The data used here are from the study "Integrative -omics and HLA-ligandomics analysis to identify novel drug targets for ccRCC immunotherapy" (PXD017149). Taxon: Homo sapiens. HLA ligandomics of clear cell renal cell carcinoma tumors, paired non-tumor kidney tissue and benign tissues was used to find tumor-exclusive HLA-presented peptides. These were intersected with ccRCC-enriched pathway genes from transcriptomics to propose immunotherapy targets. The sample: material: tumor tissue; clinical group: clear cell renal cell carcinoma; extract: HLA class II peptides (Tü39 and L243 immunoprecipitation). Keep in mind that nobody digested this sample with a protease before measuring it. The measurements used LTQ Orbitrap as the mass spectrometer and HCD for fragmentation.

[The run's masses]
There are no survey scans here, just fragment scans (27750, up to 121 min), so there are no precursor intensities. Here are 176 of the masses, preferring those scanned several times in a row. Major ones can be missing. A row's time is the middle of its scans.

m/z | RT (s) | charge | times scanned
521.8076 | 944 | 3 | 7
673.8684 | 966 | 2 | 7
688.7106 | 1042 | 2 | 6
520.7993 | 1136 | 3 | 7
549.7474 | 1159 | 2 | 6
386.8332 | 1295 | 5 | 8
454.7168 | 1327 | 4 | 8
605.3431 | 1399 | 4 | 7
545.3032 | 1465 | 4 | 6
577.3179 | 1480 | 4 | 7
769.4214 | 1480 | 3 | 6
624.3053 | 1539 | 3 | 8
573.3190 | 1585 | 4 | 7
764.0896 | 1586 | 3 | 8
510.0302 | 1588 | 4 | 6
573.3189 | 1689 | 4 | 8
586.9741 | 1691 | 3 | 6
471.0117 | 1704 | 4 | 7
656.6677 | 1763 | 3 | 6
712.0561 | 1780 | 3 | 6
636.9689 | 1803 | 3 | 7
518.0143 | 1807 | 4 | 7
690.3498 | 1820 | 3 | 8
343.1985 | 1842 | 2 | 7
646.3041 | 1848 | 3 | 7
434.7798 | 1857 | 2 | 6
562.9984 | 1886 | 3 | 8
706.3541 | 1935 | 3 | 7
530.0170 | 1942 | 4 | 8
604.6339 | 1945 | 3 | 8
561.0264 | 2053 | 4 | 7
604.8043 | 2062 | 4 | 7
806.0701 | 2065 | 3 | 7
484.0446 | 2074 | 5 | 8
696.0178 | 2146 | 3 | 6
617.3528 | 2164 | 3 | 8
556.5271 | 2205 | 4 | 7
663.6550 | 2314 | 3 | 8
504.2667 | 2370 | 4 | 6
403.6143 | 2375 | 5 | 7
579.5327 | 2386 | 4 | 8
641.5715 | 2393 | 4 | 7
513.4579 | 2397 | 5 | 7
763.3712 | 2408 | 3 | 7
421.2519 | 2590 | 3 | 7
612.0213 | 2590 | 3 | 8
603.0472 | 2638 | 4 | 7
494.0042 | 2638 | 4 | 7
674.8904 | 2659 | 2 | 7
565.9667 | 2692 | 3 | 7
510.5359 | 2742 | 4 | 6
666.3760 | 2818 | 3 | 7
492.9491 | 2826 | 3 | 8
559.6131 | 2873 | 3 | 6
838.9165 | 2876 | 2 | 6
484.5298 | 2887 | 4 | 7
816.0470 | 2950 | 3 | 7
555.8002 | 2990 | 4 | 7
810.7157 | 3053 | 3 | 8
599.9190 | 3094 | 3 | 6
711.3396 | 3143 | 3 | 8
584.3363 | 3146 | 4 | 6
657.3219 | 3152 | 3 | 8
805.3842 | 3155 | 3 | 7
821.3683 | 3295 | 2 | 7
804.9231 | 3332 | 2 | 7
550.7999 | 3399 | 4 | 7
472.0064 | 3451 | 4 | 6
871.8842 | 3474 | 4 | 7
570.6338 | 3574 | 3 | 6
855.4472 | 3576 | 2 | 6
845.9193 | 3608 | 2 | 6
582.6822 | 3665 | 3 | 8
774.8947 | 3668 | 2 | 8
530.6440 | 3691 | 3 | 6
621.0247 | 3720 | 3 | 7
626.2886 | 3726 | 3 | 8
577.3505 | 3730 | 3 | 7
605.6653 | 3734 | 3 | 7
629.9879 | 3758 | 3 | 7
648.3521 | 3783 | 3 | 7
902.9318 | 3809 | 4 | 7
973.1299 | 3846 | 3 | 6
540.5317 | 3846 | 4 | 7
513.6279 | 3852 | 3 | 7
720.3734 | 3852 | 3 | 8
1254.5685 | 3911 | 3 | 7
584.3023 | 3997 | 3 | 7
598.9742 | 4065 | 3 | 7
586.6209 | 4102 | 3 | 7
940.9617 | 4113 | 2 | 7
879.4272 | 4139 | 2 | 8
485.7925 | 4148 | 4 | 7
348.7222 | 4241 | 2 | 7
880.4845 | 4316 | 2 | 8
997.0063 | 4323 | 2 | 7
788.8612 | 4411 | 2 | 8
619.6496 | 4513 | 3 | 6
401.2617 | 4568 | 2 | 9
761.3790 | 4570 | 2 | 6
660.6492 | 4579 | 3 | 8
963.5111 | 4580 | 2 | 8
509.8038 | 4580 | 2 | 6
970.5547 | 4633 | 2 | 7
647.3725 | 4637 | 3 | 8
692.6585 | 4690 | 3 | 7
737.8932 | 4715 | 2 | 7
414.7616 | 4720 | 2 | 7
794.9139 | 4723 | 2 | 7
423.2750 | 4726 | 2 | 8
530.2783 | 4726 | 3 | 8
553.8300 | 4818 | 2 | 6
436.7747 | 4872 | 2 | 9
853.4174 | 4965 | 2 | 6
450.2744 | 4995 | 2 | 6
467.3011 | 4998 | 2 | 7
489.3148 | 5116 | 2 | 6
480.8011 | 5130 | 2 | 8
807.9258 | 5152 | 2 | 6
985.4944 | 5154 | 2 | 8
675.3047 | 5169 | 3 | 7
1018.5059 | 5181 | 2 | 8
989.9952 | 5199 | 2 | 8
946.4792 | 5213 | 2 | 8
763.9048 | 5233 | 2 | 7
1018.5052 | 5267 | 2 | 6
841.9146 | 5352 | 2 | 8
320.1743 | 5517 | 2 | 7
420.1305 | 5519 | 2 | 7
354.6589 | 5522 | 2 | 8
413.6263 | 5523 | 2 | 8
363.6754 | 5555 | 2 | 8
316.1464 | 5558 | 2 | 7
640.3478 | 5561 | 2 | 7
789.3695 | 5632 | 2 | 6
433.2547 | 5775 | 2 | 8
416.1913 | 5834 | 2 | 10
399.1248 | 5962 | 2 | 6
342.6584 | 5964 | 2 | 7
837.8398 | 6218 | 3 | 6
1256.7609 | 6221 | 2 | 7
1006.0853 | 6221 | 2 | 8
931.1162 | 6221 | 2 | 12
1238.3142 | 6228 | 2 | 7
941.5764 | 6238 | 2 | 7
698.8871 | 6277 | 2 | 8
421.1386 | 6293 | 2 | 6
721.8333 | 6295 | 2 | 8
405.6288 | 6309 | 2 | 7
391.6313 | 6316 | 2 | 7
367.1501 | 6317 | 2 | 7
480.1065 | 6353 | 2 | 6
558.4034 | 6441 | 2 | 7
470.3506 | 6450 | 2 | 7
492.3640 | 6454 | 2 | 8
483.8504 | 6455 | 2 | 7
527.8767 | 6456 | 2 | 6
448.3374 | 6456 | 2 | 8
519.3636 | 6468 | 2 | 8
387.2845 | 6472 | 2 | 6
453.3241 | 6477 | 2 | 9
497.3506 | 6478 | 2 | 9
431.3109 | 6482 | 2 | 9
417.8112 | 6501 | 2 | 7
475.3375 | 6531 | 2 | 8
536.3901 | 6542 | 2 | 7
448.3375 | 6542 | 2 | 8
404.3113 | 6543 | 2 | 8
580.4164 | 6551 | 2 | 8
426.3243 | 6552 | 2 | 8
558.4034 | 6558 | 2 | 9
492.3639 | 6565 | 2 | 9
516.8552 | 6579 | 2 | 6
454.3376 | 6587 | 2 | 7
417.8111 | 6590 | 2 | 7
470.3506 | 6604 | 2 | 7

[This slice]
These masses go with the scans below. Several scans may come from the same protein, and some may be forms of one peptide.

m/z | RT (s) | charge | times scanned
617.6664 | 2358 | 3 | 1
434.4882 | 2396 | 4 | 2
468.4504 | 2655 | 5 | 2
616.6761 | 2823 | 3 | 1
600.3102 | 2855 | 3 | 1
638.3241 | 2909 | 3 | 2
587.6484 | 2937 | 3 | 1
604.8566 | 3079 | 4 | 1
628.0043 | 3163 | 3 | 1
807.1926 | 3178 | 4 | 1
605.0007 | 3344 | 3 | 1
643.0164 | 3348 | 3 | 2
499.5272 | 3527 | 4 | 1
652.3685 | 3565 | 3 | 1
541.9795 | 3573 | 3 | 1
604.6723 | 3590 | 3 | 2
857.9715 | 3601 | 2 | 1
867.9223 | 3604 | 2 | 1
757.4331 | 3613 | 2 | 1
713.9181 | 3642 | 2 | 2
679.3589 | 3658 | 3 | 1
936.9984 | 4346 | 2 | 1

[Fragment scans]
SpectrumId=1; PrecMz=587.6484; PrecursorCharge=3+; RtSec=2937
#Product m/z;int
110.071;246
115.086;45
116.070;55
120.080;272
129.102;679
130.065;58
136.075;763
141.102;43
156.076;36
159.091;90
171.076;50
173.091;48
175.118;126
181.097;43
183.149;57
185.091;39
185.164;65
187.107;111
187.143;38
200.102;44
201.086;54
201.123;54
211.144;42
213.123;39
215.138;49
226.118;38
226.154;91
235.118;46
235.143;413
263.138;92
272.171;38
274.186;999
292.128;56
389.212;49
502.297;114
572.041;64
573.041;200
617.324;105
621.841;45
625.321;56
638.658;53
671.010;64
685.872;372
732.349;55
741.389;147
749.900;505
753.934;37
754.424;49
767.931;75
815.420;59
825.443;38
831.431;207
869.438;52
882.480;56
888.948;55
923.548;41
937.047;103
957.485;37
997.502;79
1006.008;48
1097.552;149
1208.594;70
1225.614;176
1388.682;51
Annotated peaks: imm(Y) at 136.075, y1 at 175.118, a2 at 235.143, b2 at 263.138, y2 at 274.186, YQ internal at 292.128, y3 at 389.212, y4 at 502.297, y5 at 617.324, y10²⁺ at 621.841, y12²⁺ at 685.872, y6 at 732.349, y13-NH3²⁺ at 741.389, y13²⁺ at 749.900, y14²⁺ at 831.431
First choice: VYQGAIRQIDDIDVR (confidence 0.99)
From: Apolipoprotein B-100 (APOB, P04114)

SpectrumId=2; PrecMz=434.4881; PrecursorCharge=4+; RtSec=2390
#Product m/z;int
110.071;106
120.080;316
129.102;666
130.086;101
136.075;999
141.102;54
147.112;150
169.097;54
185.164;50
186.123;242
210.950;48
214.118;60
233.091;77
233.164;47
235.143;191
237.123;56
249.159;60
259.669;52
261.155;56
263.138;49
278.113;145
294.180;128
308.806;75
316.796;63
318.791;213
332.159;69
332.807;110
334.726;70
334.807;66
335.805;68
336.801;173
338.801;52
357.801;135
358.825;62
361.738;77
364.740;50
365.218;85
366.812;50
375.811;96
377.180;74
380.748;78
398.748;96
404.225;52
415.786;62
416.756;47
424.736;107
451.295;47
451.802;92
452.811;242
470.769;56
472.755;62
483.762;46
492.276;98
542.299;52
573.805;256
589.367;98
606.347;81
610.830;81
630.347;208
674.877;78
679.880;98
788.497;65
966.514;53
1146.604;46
Annotated peaks: imm(F) at 120.080, y1-H2O at 129.102, y1-NH3 at 130.086, imm(Y) at 136.075, y1 at 147.112, a2 at 235.143, b2 at 263.138, y2 at 294.180, y3 at 365.218, b3 at 377.180, GKAF internal at 404.225, y8-NH3²⁺ at 483.762, y8²⁺ at 492.276, y9²⁺ at 573.805, y10²⁺ at 630.347, y11²⁺ at 679.880, y8-NH3 at 966.514, y9 at 1146.604
First choice: VYNVLYYRNGKAFK (confidence 0.99)
From: High affinity immunoglobulin gamma Fc receptor I (FCGR1A, P12314) (or a close relative)

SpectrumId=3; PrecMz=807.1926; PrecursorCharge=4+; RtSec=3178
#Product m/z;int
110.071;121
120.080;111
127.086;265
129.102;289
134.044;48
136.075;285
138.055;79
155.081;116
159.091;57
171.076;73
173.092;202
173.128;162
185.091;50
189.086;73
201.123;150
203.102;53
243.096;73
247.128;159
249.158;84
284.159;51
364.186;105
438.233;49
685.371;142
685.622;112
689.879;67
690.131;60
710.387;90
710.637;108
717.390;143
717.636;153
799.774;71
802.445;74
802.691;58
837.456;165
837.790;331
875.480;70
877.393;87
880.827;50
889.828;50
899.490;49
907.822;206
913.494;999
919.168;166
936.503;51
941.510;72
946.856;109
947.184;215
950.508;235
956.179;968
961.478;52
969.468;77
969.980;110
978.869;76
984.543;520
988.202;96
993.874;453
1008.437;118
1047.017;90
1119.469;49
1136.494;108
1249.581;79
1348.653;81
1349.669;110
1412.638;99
Annotated peaks: nothing assigned
First choice: unknown

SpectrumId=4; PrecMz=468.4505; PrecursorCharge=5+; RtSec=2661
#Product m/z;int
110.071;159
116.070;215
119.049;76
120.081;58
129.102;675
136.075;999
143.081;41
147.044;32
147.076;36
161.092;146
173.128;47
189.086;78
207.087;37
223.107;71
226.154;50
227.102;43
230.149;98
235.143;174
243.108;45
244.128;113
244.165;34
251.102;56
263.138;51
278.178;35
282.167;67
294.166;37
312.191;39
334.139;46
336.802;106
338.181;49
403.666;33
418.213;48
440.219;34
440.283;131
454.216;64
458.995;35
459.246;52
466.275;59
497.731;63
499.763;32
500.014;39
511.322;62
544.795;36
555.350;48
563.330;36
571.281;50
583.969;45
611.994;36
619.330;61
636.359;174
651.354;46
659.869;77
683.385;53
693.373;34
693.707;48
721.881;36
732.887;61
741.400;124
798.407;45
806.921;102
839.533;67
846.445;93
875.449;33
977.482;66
Annotated peaks: imm(H) at 110.071, imm(Y) at 136.075, y1 at 147.076, y2-NH3 at 227.102, y2 at 244.128, SLH internal at 338.181, KSLH internal at 466.275, PKSLH internal at 563.330, y14³⁺ at 583.969, y5-NH3 at 619.330, y5 at 636.359, y11-NH3²⁺ at 651.354, y11²⁺ at 659.869, y17³⁺ at 693.373, y17³⁺ isotope at 693.707, y12-NH3²⁺ at 732.887, y12²⁺ at 741.400, y13-NH3²⁺ at 798.407, y13²⁺ at 806.921, y14²⁺ at 875.449
First choice: YPKSLHMYANRLLDHRVPQ (confidence 0.90)
From: Apolipoprotein B-100 (APOB, P04114)

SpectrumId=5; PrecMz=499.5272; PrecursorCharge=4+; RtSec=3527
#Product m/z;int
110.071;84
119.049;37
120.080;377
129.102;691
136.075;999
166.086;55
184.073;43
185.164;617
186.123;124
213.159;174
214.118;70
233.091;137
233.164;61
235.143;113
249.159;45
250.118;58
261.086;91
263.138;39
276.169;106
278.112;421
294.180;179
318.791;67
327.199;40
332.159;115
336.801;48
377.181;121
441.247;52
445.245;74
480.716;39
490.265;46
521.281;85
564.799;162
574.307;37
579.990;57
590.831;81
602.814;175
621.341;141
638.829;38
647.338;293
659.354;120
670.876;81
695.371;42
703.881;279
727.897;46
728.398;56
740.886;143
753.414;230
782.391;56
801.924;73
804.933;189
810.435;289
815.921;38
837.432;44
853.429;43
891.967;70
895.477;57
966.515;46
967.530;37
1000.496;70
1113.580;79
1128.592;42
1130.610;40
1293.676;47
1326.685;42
Annotated peaks: imm(F) at 120.080, imm(Y) at 136.075, y1 at 166.086, a2 at 185.164, GK internal at 186.123, b2 at 213.159, NV internal at 214.118, VY-CO internal at 235.143, YN-CO internal at 250.118, VY internal at 263.138, y2-H2O at 276.169, YN internal at 278.112, y2 at 294.180, NVL internal at 327.199, VYN internal at 377.181, y3 at 441.247, b4 at 490.265, y10-NH3²⁺ at 638.829, y10²⁺ at 647.338, y11-NH3²⁺ at 695.371, y11²⁺ at 703.881, y12²⁺ at 753.414, y13-NH3²⁺ at 801.924, y13²⁺ at 810.435, y14²⁺ at 891.967, y9-NH3 at 1113.580, y9 at 1130.610, y10 at 1293.676
First choice: LVYNVLYYRNGKAFKF (confidence 0.99)
From: High affinity immunoglobulin gamma Fc receptor I (FCGR1A, P12314) (or a close relative)

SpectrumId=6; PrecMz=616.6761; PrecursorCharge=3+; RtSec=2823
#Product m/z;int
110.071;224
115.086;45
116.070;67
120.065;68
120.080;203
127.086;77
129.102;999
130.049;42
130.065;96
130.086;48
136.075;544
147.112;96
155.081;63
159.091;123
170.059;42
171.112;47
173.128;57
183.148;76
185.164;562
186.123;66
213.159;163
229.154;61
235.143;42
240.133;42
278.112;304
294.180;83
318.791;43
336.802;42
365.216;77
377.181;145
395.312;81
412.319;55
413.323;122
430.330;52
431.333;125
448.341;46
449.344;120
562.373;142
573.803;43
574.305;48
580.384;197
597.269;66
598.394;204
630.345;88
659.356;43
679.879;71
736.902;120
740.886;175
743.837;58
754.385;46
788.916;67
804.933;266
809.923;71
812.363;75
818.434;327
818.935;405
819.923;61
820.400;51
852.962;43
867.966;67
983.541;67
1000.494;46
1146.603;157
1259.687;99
Relative to scan 2, the neutral mass is about 113.08 Da heavier. Recurring here: scan 2's y1, y2, y3, y9, y9²⁺, y10²⁺ and y11²⁺.
Annotated peaks: imm(F) at 120.080, y1-H2O at 129.102, y1-NH3 at 130.086, imm(Y) at 136.075, y1 at 147.112, a2 at 185.164, b2 at 213.159, y2 at 294.180, y3 at 365.216, VYN internal at 377.181, y9²⁺ at 573.803, y9²⁺ isotope at 574.305, y10²⁺ at 630.345, y11²⁺ at 679.879, y12²⁺ at 736.902, y13-NH3²⁺ at 809.923, y13²⁺ at 818.434, y13²⁺ isotope at 818.935, y14²⁺ at 867.966, y8 at 983.541, y9 at 1146.603, y10 at 1259.687
First choice: LVYNVLYYRNGKAFK (confidence 0.99)
From: High affinity immunoglobulin gamma Fc receptor I (FCGR1A, P12314) (or a close relative)

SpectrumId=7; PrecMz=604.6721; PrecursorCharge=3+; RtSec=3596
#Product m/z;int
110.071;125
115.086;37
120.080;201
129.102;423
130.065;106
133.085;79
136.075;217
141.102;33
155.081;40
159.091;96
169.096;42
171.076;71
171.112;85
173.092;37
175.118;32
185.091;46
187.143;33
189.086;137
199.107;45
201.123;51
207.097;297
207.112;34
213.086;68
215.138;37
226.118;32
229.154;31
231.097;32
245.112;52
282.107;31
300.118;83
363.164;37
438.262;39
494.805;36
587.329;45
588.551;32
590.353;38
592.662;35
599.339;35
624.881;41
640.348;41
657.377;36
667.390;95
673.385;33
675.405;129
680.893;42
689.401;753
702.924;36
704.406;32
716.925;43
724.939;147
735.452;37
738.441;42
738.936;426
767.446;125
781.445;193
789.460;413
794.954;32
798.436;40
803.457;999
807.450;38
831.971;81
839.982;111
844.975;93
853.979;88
Annotated peaks: imm(F) at 120.080, AP-CO internal at 141.102, AP internal at 169.096, a2 at 171.112, y2-H2O at 189.086, b2 at 199.107, y2 at 207.097, ET-H2O internal at 213.086, ET internal at 231.097, b9²⁺ at 494.805, b11²⁺ at 624.881, b12-NH3²⁺ at 680.893, b12²⁺ at 689.401, b7 at 735.452, b13²⁺ at 738.936, b14²⁺ at 803.457, y14²⁺ at 807.450, b15-H2O²⁺ at 844.975, b15²⁺ at 853.979
First choice: TPPRLVAPRFLEVETS (confidence 0.99)
From: Intercellular adhesion molecule 3 (ICAM3, P32942)

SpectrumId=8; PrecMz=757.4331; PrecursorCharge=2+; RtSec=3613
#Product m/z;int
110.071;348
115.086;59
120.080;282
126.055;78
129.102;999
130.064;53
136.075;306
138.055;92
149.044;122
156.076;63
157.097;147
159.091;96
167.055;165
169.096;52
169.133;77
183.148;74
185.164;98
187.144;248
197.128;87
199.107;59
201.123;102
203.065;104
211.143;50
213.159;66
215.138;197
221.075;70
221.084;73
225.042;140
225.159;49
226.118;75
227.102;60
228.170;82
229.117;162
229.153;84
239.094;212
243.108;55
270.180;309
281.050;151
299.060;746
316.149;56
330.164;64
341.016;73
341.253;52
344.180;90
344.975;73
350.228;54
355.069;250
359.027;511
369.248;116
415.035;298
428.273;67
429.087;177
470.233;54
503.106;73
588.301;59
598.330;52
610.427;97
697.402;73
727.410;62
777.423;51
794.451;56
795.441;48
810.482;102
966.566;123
Annotated peaks: a2 at 129.102, b2 at 157.097, y2-H2O at 203.065, y2 at 221.075, b3 at 270.180, y3-H2O at 316.149, TLD internal at 330.164, a4 at 341.253, b4 at 369.248, INNQ internal at 470.233, b6 at 610.427, b9 at 966.566
First choice: GVIVKINNQLTLDS (confidence 0.90)
From: Apolipoprotein B-100 (APOB, P04114)

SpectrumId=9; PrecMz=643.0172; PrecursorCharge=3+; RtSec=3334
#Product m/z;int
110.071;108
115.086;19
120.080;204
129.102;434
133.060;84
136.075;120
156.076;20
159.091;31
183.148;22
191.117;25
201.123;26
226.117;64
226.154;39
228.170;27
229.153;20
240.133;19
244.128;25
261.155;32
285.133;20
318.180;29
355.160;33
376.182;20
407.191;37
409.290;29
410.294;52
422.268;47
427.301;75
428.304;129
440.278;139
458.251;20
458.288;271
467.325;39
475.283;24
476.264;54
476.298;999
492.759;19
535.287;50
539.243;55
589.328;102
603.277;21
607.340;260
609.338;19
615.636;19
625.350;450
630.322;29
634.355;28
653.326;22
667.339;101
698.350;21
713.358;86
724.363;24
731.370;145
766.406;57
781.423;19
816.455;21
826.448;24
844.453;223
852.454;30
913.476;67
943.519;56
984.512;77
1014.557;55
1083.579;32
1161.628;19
Annotated peaks: imm(F) at 120.080, y1 at 133.060, imm(Y) at 136.075, b2 at 226.154, y2-NH3 at 244.128, y2 at 261.155, VAF internal at 318.180, PQE internal at 355.160, y3 at 376.182, KYD internal at 407.191, y8²⁺ at 492.759, KYDK internal at 535.287, y4 at 539.243, PQEFT internal at 603.277, b5 at 630.322, y5 at 667.339, b6-H2O at 713.358, b6 at 731.370, y6 at 766.406, a7 at 816.455, b7-H2O at 826.448, b7 at 844.453, y7 at 913.476, b8 at 943.519, y8 at 984.512, b9 at 1014.557, y9 at 1083.579, b10 at 1161.628
First choice: KPQEFTIVAFVKYDKN (confidence 0.99)
From: Apolipoprotein B-100 (APOB, P04114)

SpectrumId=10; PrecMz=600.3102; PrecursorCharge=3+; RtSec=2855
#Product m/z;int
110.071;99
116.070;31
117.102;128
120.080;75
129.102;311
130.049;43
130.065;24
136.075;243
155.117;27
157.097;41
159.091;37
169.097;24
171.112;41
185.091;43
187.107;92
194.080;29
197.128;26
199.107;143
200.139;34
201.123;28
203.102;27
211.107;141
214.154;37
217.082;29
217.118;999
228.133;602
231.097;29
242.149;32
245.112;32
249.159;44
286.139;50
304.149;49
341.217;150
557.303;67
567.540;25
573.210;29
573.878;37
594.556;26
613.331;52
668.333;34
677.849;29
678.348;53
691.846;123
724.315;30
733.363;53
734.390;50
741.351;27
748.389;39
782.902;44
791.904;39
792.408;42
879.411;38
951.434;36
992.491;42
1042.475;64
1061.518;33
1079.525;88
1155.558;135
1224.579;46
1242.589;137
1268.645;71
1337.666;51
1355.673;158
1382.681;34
Annotated peaks: imm(Y) at 136.075, SP-CO internal at 157.097, SP internal at 185.091, y2-H2O at 199.107, a2 at 200.139, LS internal at 201.123, b2-NH3 at 211.107, QL-CO internal at 214.154, y2 at 217.118, b2 at 228.133, QL internal at 242.149, y3-H2O at 286.139, y3 at 304.149, b3 at 341.217, b11²⁺ at 691.846, b12²⁺ at 748.389, b13-H2O²⁺ at 782.902, b13²⁺ at 791.904, b13²⁺ isotope at 792.408, b11 at 1382.681
First choice: VQLYKMRNGYELSPT (confidence 0.90)
From: Proteasome subunit beta type-2 (PSMB2, P49721)

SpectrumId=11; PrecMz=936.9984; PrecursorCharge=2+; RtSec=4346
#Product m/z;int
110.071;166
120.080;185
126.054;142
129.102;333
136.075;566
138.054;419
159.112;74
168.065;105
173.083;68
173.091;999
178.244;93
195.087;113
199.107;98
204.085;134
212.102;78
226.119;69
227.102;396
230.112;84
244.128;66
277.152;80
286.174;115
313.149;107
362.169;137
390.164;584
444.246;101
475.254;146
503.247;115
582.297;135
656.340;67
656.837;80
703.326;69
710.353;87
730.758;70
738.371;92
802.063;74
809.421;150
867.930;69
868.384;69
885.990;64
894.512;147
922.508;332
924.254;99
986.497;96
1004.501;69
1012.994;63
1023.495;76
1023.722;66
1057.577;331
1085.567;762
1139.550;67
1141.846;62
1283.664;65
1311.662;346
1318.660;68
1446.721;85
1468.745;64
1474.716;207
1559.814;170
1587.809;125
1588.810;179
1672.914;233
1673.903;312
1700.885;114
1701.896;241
Annotated peaks: imm(Y) at 136.075, y2 at 173.091, y3 at 286.174, YPE internal at 390.164, IYPE internal at 503.247, b5 at 582.297, b11²⁺ at 656.340, b11²⁺ isotope at 656.837, PRNDIN internal at 710.353, b7 at 809.421, a8 at 894.512, b8 at 922.508, a9 at 1057.577, b9 at 1085.567, a11 at 1283.664, b11 at 1311.662, a12 at 1446.721, b12 at 1474.716, a13 at 1559.814, b13 at 1587.809, b13 isotope at 1588.810, b14 at 1700.885
First choice: VPRNDINIYPEYILPG (confidence 0.99)
From: Phosphoinositide 3-kinase regulatory subunit 4 (PIK3R4, Q99570)

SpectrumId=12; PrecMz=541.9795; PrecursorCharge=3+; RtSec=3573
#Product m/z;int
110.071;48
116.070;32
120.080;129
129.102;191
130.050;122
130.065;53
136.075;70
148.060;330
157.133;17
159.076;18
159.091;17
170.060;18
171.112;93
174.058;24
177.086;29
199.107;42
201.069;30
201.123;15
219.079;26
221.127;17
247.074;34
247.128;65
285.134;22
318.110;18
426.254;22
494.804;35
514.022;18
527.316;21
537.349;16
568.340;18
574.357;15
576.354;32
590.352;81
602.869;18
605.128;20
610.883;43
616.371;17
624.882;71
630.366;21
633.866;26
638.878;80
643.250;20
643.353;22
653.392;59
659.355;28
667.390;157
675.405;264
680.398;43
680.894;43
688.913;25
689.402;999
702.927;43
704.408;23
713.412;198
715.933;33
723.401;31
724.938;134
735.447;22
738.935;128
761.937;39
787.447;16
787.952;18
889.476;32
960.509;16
Compared with scan 7, this peptide measures about 188.08 Da lighter. Shared peaks include that scan's b2, b7, b9²⁺, b11²⁺, b12²⁺ and b13²⁺. Shifted by that mass, divided by the ion's charge: scan 7's y14²⁺ to 713.412 (y12²⁺ here).
Annotated peaks: imm(F) at 120.080, y1-H2O at 130.050, y1 at 148.060, a2 at 171.112, b2 at 199.107, y2 at 247.128, b9²⁺ at 494.804, PRLVA internal at 537.349, b10²⁺ at 568.340, b11-NH3²⁺ at 616.371, b11²⁺ at 624.882, PRFLE internal at 643.353, b12-H2O²⁺ at 680.398, b12-NH3²⁺ at 680.894, b12²⁺ at 689.402, y12-H2O²⁺ at 704.408, y12²⁺ at 713.412, b7 at 735.447, b13²⁺ at 738.935, y13²⁺ at 761.937, y7 at 889.476, y8 at 960.509
First choice: TPPRLVAPRFLEVE (confidence 0.99)
From: Intercellular adhesion molecule 3 (ICAM3, P32942)

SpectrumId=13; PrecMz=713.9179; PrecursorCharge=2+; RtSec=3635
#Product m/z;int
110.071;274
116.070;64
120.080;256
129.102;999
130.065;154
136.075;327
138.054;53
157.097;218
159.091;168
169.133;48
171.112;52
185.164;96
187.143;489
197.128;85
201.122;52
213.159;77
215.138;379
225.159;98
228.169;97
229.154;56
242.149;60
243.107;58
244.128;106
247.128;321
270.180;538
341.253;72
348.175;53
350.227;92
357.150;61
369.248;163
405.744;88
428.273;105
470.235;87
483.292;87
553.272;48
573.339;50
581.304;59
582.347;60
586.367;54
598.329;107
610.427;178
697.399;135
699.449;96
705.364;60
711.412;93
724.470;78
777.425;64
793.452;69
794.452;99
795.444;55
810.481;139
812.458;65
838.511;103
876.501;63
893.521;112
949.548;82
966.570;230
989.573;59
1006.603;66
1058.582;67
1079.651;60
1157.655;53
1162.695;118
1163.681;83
Compared with scan 8, the neutral mass is about 87.03 Da lighter. Recurring here: that scan's b2, b3, b4, b6 and b9.
Annotated peaks: a2 at 129.102, b2 at 157.097, y2 at 247.128, b3 at 270.180, a4 at 341.253, y3 at 348.175, NNQ internal at 357.150, b4 at 369.248, INNQ internal at 470.235, b11-NH3²⁺ at 582.347, b6 at 610.427, b7 at 724.470, b8 at 838.511, b9-NH3 at 949.548, b9 at 966.570, y9 at 1058.582, b10 at 1079.651, y10 at 1157.655, b11-H2O at 1162.695, b11-NH3 at 1163.681
First choice: GVIVKINNQLTLD (confidence 0.99)
From: Apolipoprotein B-100 (APOB, P04114)

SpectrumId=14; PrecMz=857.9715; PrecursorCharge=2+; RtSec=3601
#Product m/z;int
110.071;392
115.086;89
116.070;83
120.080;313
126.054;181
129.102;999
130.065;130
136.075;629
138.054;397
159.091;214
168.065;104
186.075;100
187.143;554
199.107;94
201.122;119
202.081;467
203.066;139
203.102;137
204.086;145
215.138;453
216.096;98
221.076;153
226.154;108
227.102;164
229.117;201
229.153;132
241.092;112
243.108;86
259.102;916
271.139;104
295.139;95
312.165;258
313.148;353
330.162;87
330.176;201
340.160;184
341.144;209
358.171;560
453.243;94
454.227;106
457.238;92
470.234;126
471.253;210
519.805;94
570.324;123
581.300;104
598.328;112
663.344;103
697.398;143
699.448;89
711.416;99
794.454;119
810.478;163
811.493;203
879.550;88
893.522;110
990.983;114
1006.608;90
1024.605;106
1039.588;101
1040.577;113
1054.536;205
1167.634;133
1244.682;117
Compared with scan 8, this peptide measures about 201.08 Da heavier. Recurring here: that scan's y2. Shifted by that mass: that scan's b2 to 358.171 (b4 here), b3 to 471.253 (b5 here), b4 to 570.324 (b6 here), b6 to 811.493 (b8 here), b9 to 1167.634 (b11 here).
Annotated peaks: b2 at 202.081, y2-H2O at 203.066, y2 at 221.076, b3-H2O at 241.092, b3 at 259.102, NGV internal at 271.139, TLD internal at 330.162, a4 at 330.176, b4-H2O at 340.160, b4-NH3 at 341.144, b4 at 358.171, b5-H2O at 453.243, b5-NH3 at 454.227, NQLT internal at 457.238, INNQ internal at 470.234, b5 at 471.253, b6 at 570.324, b8 at 811.493, b10 at 1039.588, b11 at 1167.634, y11 at 1244.682
First choice: SNGVIVKINNQLTLDS (confidence 0.99)
From: Apolipoprotein B-100 (APOB, P04114)

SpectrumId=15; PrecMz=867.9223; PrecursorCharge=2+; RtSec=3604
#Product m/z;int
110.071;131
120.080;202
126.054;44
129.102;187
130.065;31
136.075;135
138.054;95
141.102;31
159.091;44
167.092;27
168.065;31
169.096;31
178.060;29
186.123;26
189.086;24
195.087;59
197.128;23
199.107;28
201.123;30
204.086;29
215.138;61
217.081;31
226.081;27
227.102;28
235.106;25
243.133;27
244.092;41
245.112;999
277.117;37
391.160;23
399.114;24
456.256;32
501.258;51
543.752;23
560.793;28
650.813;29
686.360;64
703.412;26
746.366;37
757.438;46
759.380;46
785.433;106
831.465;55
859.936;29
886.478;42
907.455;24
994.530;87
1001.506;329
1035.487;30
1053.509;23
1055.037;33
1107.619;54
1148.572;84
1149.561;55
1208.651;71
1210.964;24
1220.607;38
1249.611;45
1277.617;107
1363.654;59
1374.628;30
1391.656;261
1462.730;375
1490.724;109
Annotated peaks: imm(F) at 120.080, TD-CO internal at 189.086, VP internal at 197.128, VT internal at 201.123, a2 at 215.138, TD internal at 217.081, EN-H2O internal at 226.081, y2-H2O at 227.102, b2 at 243.133, EN internal at 244.092, y2 at 245.112, FE internal at 277.117, FEN internal at 391.160, b4 at 456.256, b9²⁺ at 501.258, b6 at 686.360, a7 at 757.438, b7 at 785.433, b8 at 886.478, b9 at 1001.506, b10 at 1148.572, b11 at 1277.617, b12-NH3 at 1374.628, b12 at 1391.656, a13 at 1462.730, b13 at 1490.724
First choice: IEGRVMVTDFENVPE (confidence 0.99)
From: Proprotein convertase subtilisin/kexin type 9 (PCSK9, Q8NBP7)

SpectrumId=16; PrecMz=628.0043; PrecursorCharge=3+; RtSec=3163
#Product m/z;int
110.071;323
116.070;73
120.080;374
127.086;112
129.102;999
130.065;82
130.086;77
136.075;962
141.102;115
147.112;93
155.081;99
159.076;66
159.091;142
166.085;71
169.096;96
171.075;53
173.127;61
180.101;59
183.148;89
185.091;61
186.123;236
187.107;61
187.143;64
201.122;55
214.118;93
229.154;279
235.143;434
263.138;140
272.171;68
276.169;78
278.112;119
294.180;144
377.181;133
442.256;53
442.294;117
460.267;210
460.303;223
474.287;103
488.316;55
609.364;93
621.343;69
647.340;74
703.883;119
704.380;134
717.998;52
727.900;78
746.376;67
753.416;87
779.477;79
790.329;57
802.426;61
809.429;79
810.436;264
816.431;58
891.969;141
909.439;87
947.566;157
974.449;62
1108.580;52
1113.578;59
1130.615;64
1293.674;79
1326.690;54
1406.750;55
Relative to scan 5, this peptide measures about 113.09 Da lighter. Shared peaks include that scan's y2, y9, y10, y10²⁺, y11²⁺, y12²⁺, y13²⁺ and y14²⁺. Shifted by that mass: scan 5's b4 to 377.181 (b3 here).
Annotated peaks: imm(F) at 120.080, imm(Y) at 136.075, y1 at 166.085, a2 at 235.143, b2 at 263.138, y2-H2O at 276.169, y2 at 294.180, b3 at 377.181, y10²⁺ at 647.340, y11²⁺ at 703.883, y11²⁺ isotope at 704.380, y12²⁺ at 753.416, y13²⁺ at 810.436, y14²⁺ at 891.969, y9-NH3 at 1113.578, y9 at 1130.615, y10 at 1293.674, y11 at 1406.750
First choice: VYNVLYYRNGKAFKF (confidence 0.99)
From: High affinity immunoglobulin gamma Fc receptor I (FCGR1A, P12314) (or a close relative)

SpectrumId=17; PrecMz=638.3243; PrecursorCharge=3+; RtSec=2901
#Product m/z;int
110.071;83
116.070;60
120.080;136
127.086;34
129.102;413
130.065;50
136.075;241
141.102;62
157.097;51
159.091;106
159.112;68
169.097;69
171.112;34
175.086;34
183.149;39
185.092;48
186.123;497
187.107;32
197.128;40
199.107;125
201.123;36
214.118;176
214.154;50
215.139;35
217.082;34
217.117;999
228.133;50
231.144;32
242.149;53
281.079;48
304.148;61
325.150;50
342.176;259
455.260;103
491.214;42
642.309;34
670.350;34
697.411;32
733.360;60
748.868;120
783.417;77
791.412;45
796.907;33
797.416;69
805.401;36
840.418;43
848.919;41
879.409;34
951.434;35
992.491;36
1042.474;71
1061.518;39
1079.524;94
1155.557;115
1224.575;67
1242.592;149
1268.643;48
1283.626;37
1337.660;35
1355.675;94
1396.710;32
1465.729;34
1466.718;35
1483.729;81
Compared with scan 10, the neutral mass is about 114.04 Da heavier. Shared peaks include scan 10's y2 and y3. Moved by the same mass, divided by the ion's charge: that scan's b2 to 342.176 (b3 here), b3 to 455.260 (b4 here), b11²⁺ to 748.868 (b12²⁺ here), b12²⁺ to 805.401 (b13²⁺ here), b13²⁺ to 848.919 (b14²⁺ here).
Annotated peaks: imm(Y) at 136.075, SP-CO internal at 157.097, SP internal at 185.092, a2 at 186.123, y2-H2O at 199.107, LS internal at 201.123, b2 at 214.118, QL-CO internal at 214.154, y2 at 217.117, VQ internal at 228.133, QL internal at 242.149, y3 at 304.148, b3-NH3 at 325.150, b3 at 342.176, b4 at 455.260, b12²⁺ at 748.868, b13²⁺ at 805.401, b14-NH3²⁺ at 840.418, b14²⁺ at 848.919
First choice: NVQLYKMRNGYELSPT (confidence 0.90)
From: Proteasome subunit beta type-2 (PSMB2, P49721)

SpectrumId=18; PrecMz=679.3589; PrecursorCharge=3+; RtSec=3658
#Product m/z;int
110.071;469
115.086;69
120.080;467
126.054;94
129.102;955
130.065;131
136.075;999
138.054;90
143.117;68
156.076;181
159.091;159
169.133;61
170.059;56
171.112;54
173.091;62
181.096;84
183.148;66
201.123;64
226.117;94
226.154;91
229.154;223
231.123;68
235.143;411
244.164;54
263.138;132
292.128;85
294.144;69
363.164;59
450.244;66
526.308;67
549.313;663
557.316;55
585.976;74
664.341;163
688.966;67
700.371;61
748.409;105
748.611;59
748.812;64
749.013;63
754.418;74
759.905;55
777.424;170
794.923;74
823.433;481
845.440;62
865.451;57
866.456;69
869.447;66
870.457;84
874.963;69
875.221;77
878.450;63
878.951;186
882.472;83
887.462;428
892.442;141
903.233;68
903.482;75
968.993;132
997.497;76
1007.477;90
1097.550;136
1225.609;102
Against scan 1, this peptide measures about 275.13 Da heavier. Recurring here: that scan's b2. Moved by the same mass: scan 1's y1 to 450.244 (y3 here), y2 to 549.313 (y4 here), y3 to 664.341 (y5 here), y4 to 777.424 (y6 here), y5 to 892.442 (y7 here).
Annotated peaks: imm(F) at 120.080, imm(Y) at 136.075, a2 at 235.143, b2 at 263.138, YQ internal at 292.128, y2 at 294.144, y3 at 450.244, y4 at 549.313, y5 at 664.341, y6 at 777.424, y13²⁺ at 794.923, y14²⁺ at 823.433, y15-H2O²⁺ at 878.450, y15-NH3²⁺ at 878.951, y15²⁺ at 887.462, y7 at 892.442, y16²⁺ at 968.993, y8 at 1007.477
First choice: VYQGAIRQIDDIDVRFQ (confidence 0.99)
From: Apolipoprotein B-100 (APOB, P04114)

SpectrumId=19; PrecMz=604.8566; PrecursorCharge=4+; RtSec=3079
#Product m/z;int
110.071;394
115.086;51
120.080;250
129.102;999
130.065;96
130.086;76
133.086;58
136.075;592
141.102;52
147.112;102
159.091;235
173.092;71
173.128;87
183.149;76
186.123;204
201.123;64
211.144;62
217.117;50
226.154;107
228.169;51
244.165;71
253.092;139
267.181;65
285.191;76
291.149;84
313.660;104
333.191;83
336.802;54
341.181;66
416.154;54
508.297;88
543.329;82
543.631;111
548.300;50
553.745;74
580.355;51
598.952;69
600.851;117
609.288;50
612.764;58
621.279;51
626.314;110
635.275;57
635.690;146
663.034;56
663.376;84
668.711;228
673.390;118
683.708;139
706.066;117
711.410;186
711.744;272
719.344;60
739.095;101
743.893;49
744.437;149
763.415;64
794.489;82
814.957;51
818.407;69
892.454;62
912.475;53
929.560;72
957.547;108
Annotated peaks: imm(H) at 110.071, y2-H2O at 211.144, y12²⁺ at 673.390, y17²⁺ at 929.560
First choice: KHHRLSVNVTALTHRPNILIP (confidence 0.60)
From: Sialic acid-binding Ig-like lectin 9 (SIGLEC9, Q9Y336), if the peptide is right
Apparently also in the isolation window: QGRFHMYEGYPLWK (3+, m/z 604.63): y1 at 147.112, y2 at 333.191, y4 at 543.329, b5 at 626.314, y6 at 763.415, y7 at 892.454

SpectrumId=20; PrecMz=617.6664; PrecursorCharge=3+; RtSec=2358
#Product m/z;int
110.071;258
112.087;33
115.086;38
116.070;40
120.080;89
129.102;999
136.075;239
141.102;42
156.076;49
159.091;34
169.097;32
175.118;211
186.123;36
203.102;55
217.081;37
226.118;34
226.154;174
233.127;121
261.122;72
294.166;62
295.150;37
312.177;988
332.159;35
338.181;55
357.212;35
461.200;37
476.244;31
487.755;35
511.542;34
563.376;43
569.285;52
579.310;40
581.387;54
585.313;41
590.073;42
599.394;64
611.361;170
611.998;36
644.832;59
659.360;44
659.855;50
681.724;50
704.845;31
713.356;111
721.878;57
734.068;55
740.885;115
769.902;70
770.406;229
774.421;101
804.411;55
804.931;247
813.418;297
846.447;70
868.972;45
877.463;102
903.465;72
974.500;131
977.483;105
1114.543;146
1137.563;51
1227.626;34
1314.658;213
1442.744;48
Annotated peaks: imm(H) at 110.071, imm(R-NH3) at 112.087, imm(Y) at 136.075, y1 at 175.118, b2 at 226.154, y2-H2O at 294.166, y2-NH3 at 295.150, y2 at 312.177, SLH internal at 338.181, y9²⁺ at 579.310, y14³⁺ at 585.313, y10²⁺ at 644.832, y11-NH3²⁺ at 704.845, y11²⁺ at 713.356, y12²⁺ at 769.902, b13²⁺ at 770.406, y13-H2O²⁺ at 804.411, y13²⁺ at 813.418, y14²⁺ at 877.463
First choice: PKSLHMYANRLLDHR (confidence 0.99)
From: Apolipoprotein B-100 (APOB, P04114)

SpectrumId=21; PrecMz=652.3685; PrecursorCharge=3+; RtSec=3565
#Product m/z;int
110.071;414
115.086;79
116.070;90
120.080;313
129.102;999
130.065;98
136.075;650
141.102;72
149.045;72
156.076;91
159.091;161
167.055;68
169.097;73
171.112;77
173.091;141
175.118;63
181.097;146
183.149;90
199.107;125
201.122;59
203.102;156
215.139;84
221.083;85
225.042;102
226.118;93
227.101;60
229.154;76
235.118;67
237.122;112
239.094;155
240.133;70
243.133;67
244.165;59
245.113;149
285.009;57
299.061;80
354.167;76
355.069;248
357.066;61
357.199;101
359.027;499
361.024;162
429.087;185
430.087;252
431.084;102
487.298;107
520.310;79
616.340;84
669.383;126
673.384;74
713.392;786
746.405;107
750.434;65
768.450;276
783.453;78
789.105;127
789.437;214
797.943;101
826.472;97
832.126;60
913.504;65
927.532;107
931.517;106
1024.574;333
Annotated peaks: imm(H) at 110.071, imm(Y) at 136.075, y1 at 175.118, b2 at 235.118, b3-H2O at 354.167, y6²⁺ at 357.199, y4 at 487.298, y5 at 616.340, b6 at 669.383, y6 at 713.392, b7-H2O at 750.434, b7 at 768.450, y14-H2O²⁺ at 783.453, y7 at 826.472, b8-H2O at 913.504, y8 at 927.532, b8 at 931.517, y9 at 1024.574
First choice: HPHALLVYPTLPEALQR (confidence 0.99)
From: N-acetylglucosamine-1-phosphotransferase subunit gamma (GNPTG, Q9UJJ9)

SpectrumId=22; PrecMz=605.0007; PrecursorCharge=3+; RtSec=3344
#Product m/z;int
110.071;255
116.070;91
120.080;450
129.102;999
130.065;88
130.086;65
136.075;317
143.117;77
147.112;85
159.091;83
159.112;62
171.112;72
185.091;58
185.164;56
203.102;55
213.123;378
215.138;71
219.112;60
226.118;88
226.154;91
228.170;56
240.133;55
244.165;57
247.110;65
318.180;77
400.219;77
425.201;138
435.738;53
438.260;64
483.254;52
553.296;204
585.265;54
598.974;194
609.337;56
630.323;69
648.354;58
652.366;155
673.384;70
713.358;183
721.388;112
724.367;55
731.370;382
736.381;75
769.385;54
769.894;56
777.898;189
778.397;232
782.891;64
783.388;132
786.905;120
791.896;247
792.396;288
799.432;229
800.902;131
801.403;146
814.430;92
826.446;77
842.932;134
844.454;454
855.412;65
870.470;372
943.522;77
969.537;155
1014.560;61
Relative to scan 9, the neutral mass is about 114.05 Da lighter. Recurring here: that scan's b2, b5, b6, b7, b8 and b9. Moved by the same mass: that scan's y4 to 425.201 (y3 here), y5 to 553.296 (y4 here), y6 to 652.366 (y5 here), y7 to 799.432 (y6 here), y8 to 870.470 (y7 here).
Annotated peaks: imm(F) at 120.080, y1-H2O at 129.102, y1-NH3 at 130.086, imm(Y) at 136.075, VA-CO internal at 143.117, y1 at 147.112, VA internal at 171.112, TI internal at 215.138, AF internal at 219.112, PQ internal at 226.118, b2 at 226.154, VK internal at 228.170, VAF internal at 318.180, y6²⁺ at 400.219, y3 at 425.201, y7²⁺ at 435.738, b4 at 483.254, y4 at 553.296, b5 at 630.323, y5 at 652.366, b6-H2O at 713.358, y12-H2O²⁺ at 721.388, b6 at 731.370, y6 at 799.432, b7-H2O at 826.446, b7 at 844.454, y7 at 870.470, b8 at 943.522, y8 at 969.537, b9 at 1014.560
First choice: KPQEFTIVAFVKYDK (confidence 0.99)
From: Apolipoprotein B-100 (APOB, P04114)

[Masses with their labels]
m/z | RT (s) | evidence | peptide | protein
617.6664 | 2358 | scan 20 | PKSLHMYANRLLDHR | APOB
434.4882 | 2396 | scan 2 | VYNVLYYRNGKAFK | FCGR1A (or a close relative)
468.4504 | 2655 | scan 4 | YPKSLHMYANRLLDHRVPQ | APOB
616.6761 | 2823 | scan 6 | LVYNVLYYRNGKAFK | FCGR1A (or a close relative)
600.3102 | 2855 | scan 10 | VQLYKMRNGYELSPT | PSMB2
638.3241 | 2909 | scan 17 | NVQLYKMRNGYELSPT | PSMB2
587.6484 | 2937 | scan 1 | VYQGAIRQIDDIDVR | APOB
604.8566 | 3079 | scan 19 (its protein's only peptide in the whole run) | KHHRLSVNVTALTHRPNILIP (uncertain) | SIGLEC9, if the peptide is right (rests on one peptide)
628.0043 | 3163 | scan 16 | VYNVLYYRNGKAFKF | FCGR1A (or a close relative)
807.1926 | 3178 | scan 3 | not assigned | -
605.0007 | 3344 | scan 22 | KPQEFTIVAFVKYDK | APOB
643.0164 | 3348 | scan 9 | KPQEFTIVAFVKYDKN | APOB
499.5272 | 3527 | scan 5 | LVYNVLYYRNGKAFKF | FCGR1A (or a close relative)
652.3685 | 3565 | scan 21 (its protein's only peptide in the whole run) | HPHALLVYPTLPEALQR | GNPTG (rests on one peptide)
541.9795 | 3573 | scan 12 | TPPRLVAPRFLEVE | ICAM3
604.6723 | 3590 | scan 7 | TPPRLVAPRFLEVETS | ICAM3
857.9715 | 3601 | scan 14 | SNGVIVKINNQLTLDS | APOB
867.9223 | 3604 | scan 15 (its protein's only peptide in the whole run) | IEGRVMVTDFENVPE | PCSK9 (rests on one peptide)
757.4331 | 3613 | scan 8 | GVIVKINNQLTLDS | APOB
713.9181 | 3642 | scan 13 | GVIVKINNQLTLD | APOB
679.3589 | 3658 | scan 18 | VYQGAIRQIDDIDVRFQ | APOB
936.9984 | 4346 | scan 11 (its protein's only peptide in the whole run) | VPRNDINIYPEYILPG | PIK3R4 (rests on one peptide)

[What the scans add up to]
- Scans 1, 4, 8, 9, 13, 14, 18, 20 and 22: 9 peptides of Apolipoprotein B-100 (APOB, P04114). These scans cover residues 1200-1218, 2048-2063, 2870-2885 and 4115-4131 of its 4563 residues.
- Scans 2, 5, 6 and 16: 4 peptides of High affinity immunoglobulin gamma Fc receptor I (FCGR1A, P12314). These scans cover residues 131-146 of its 374 residues. Each could also come from a close relative.
- Scans 7 and 12: 2 peptides of Intercellular adhesion molecule 3 (ICAM3, P32942). These scans cover residues 221-236 of its 547 residues.
- Scans 10 and 17: 2 peptides of Proteasome subunit beta type-2 (PSMB2, P49721). These scans cover residues 63-78 of its 201 residues.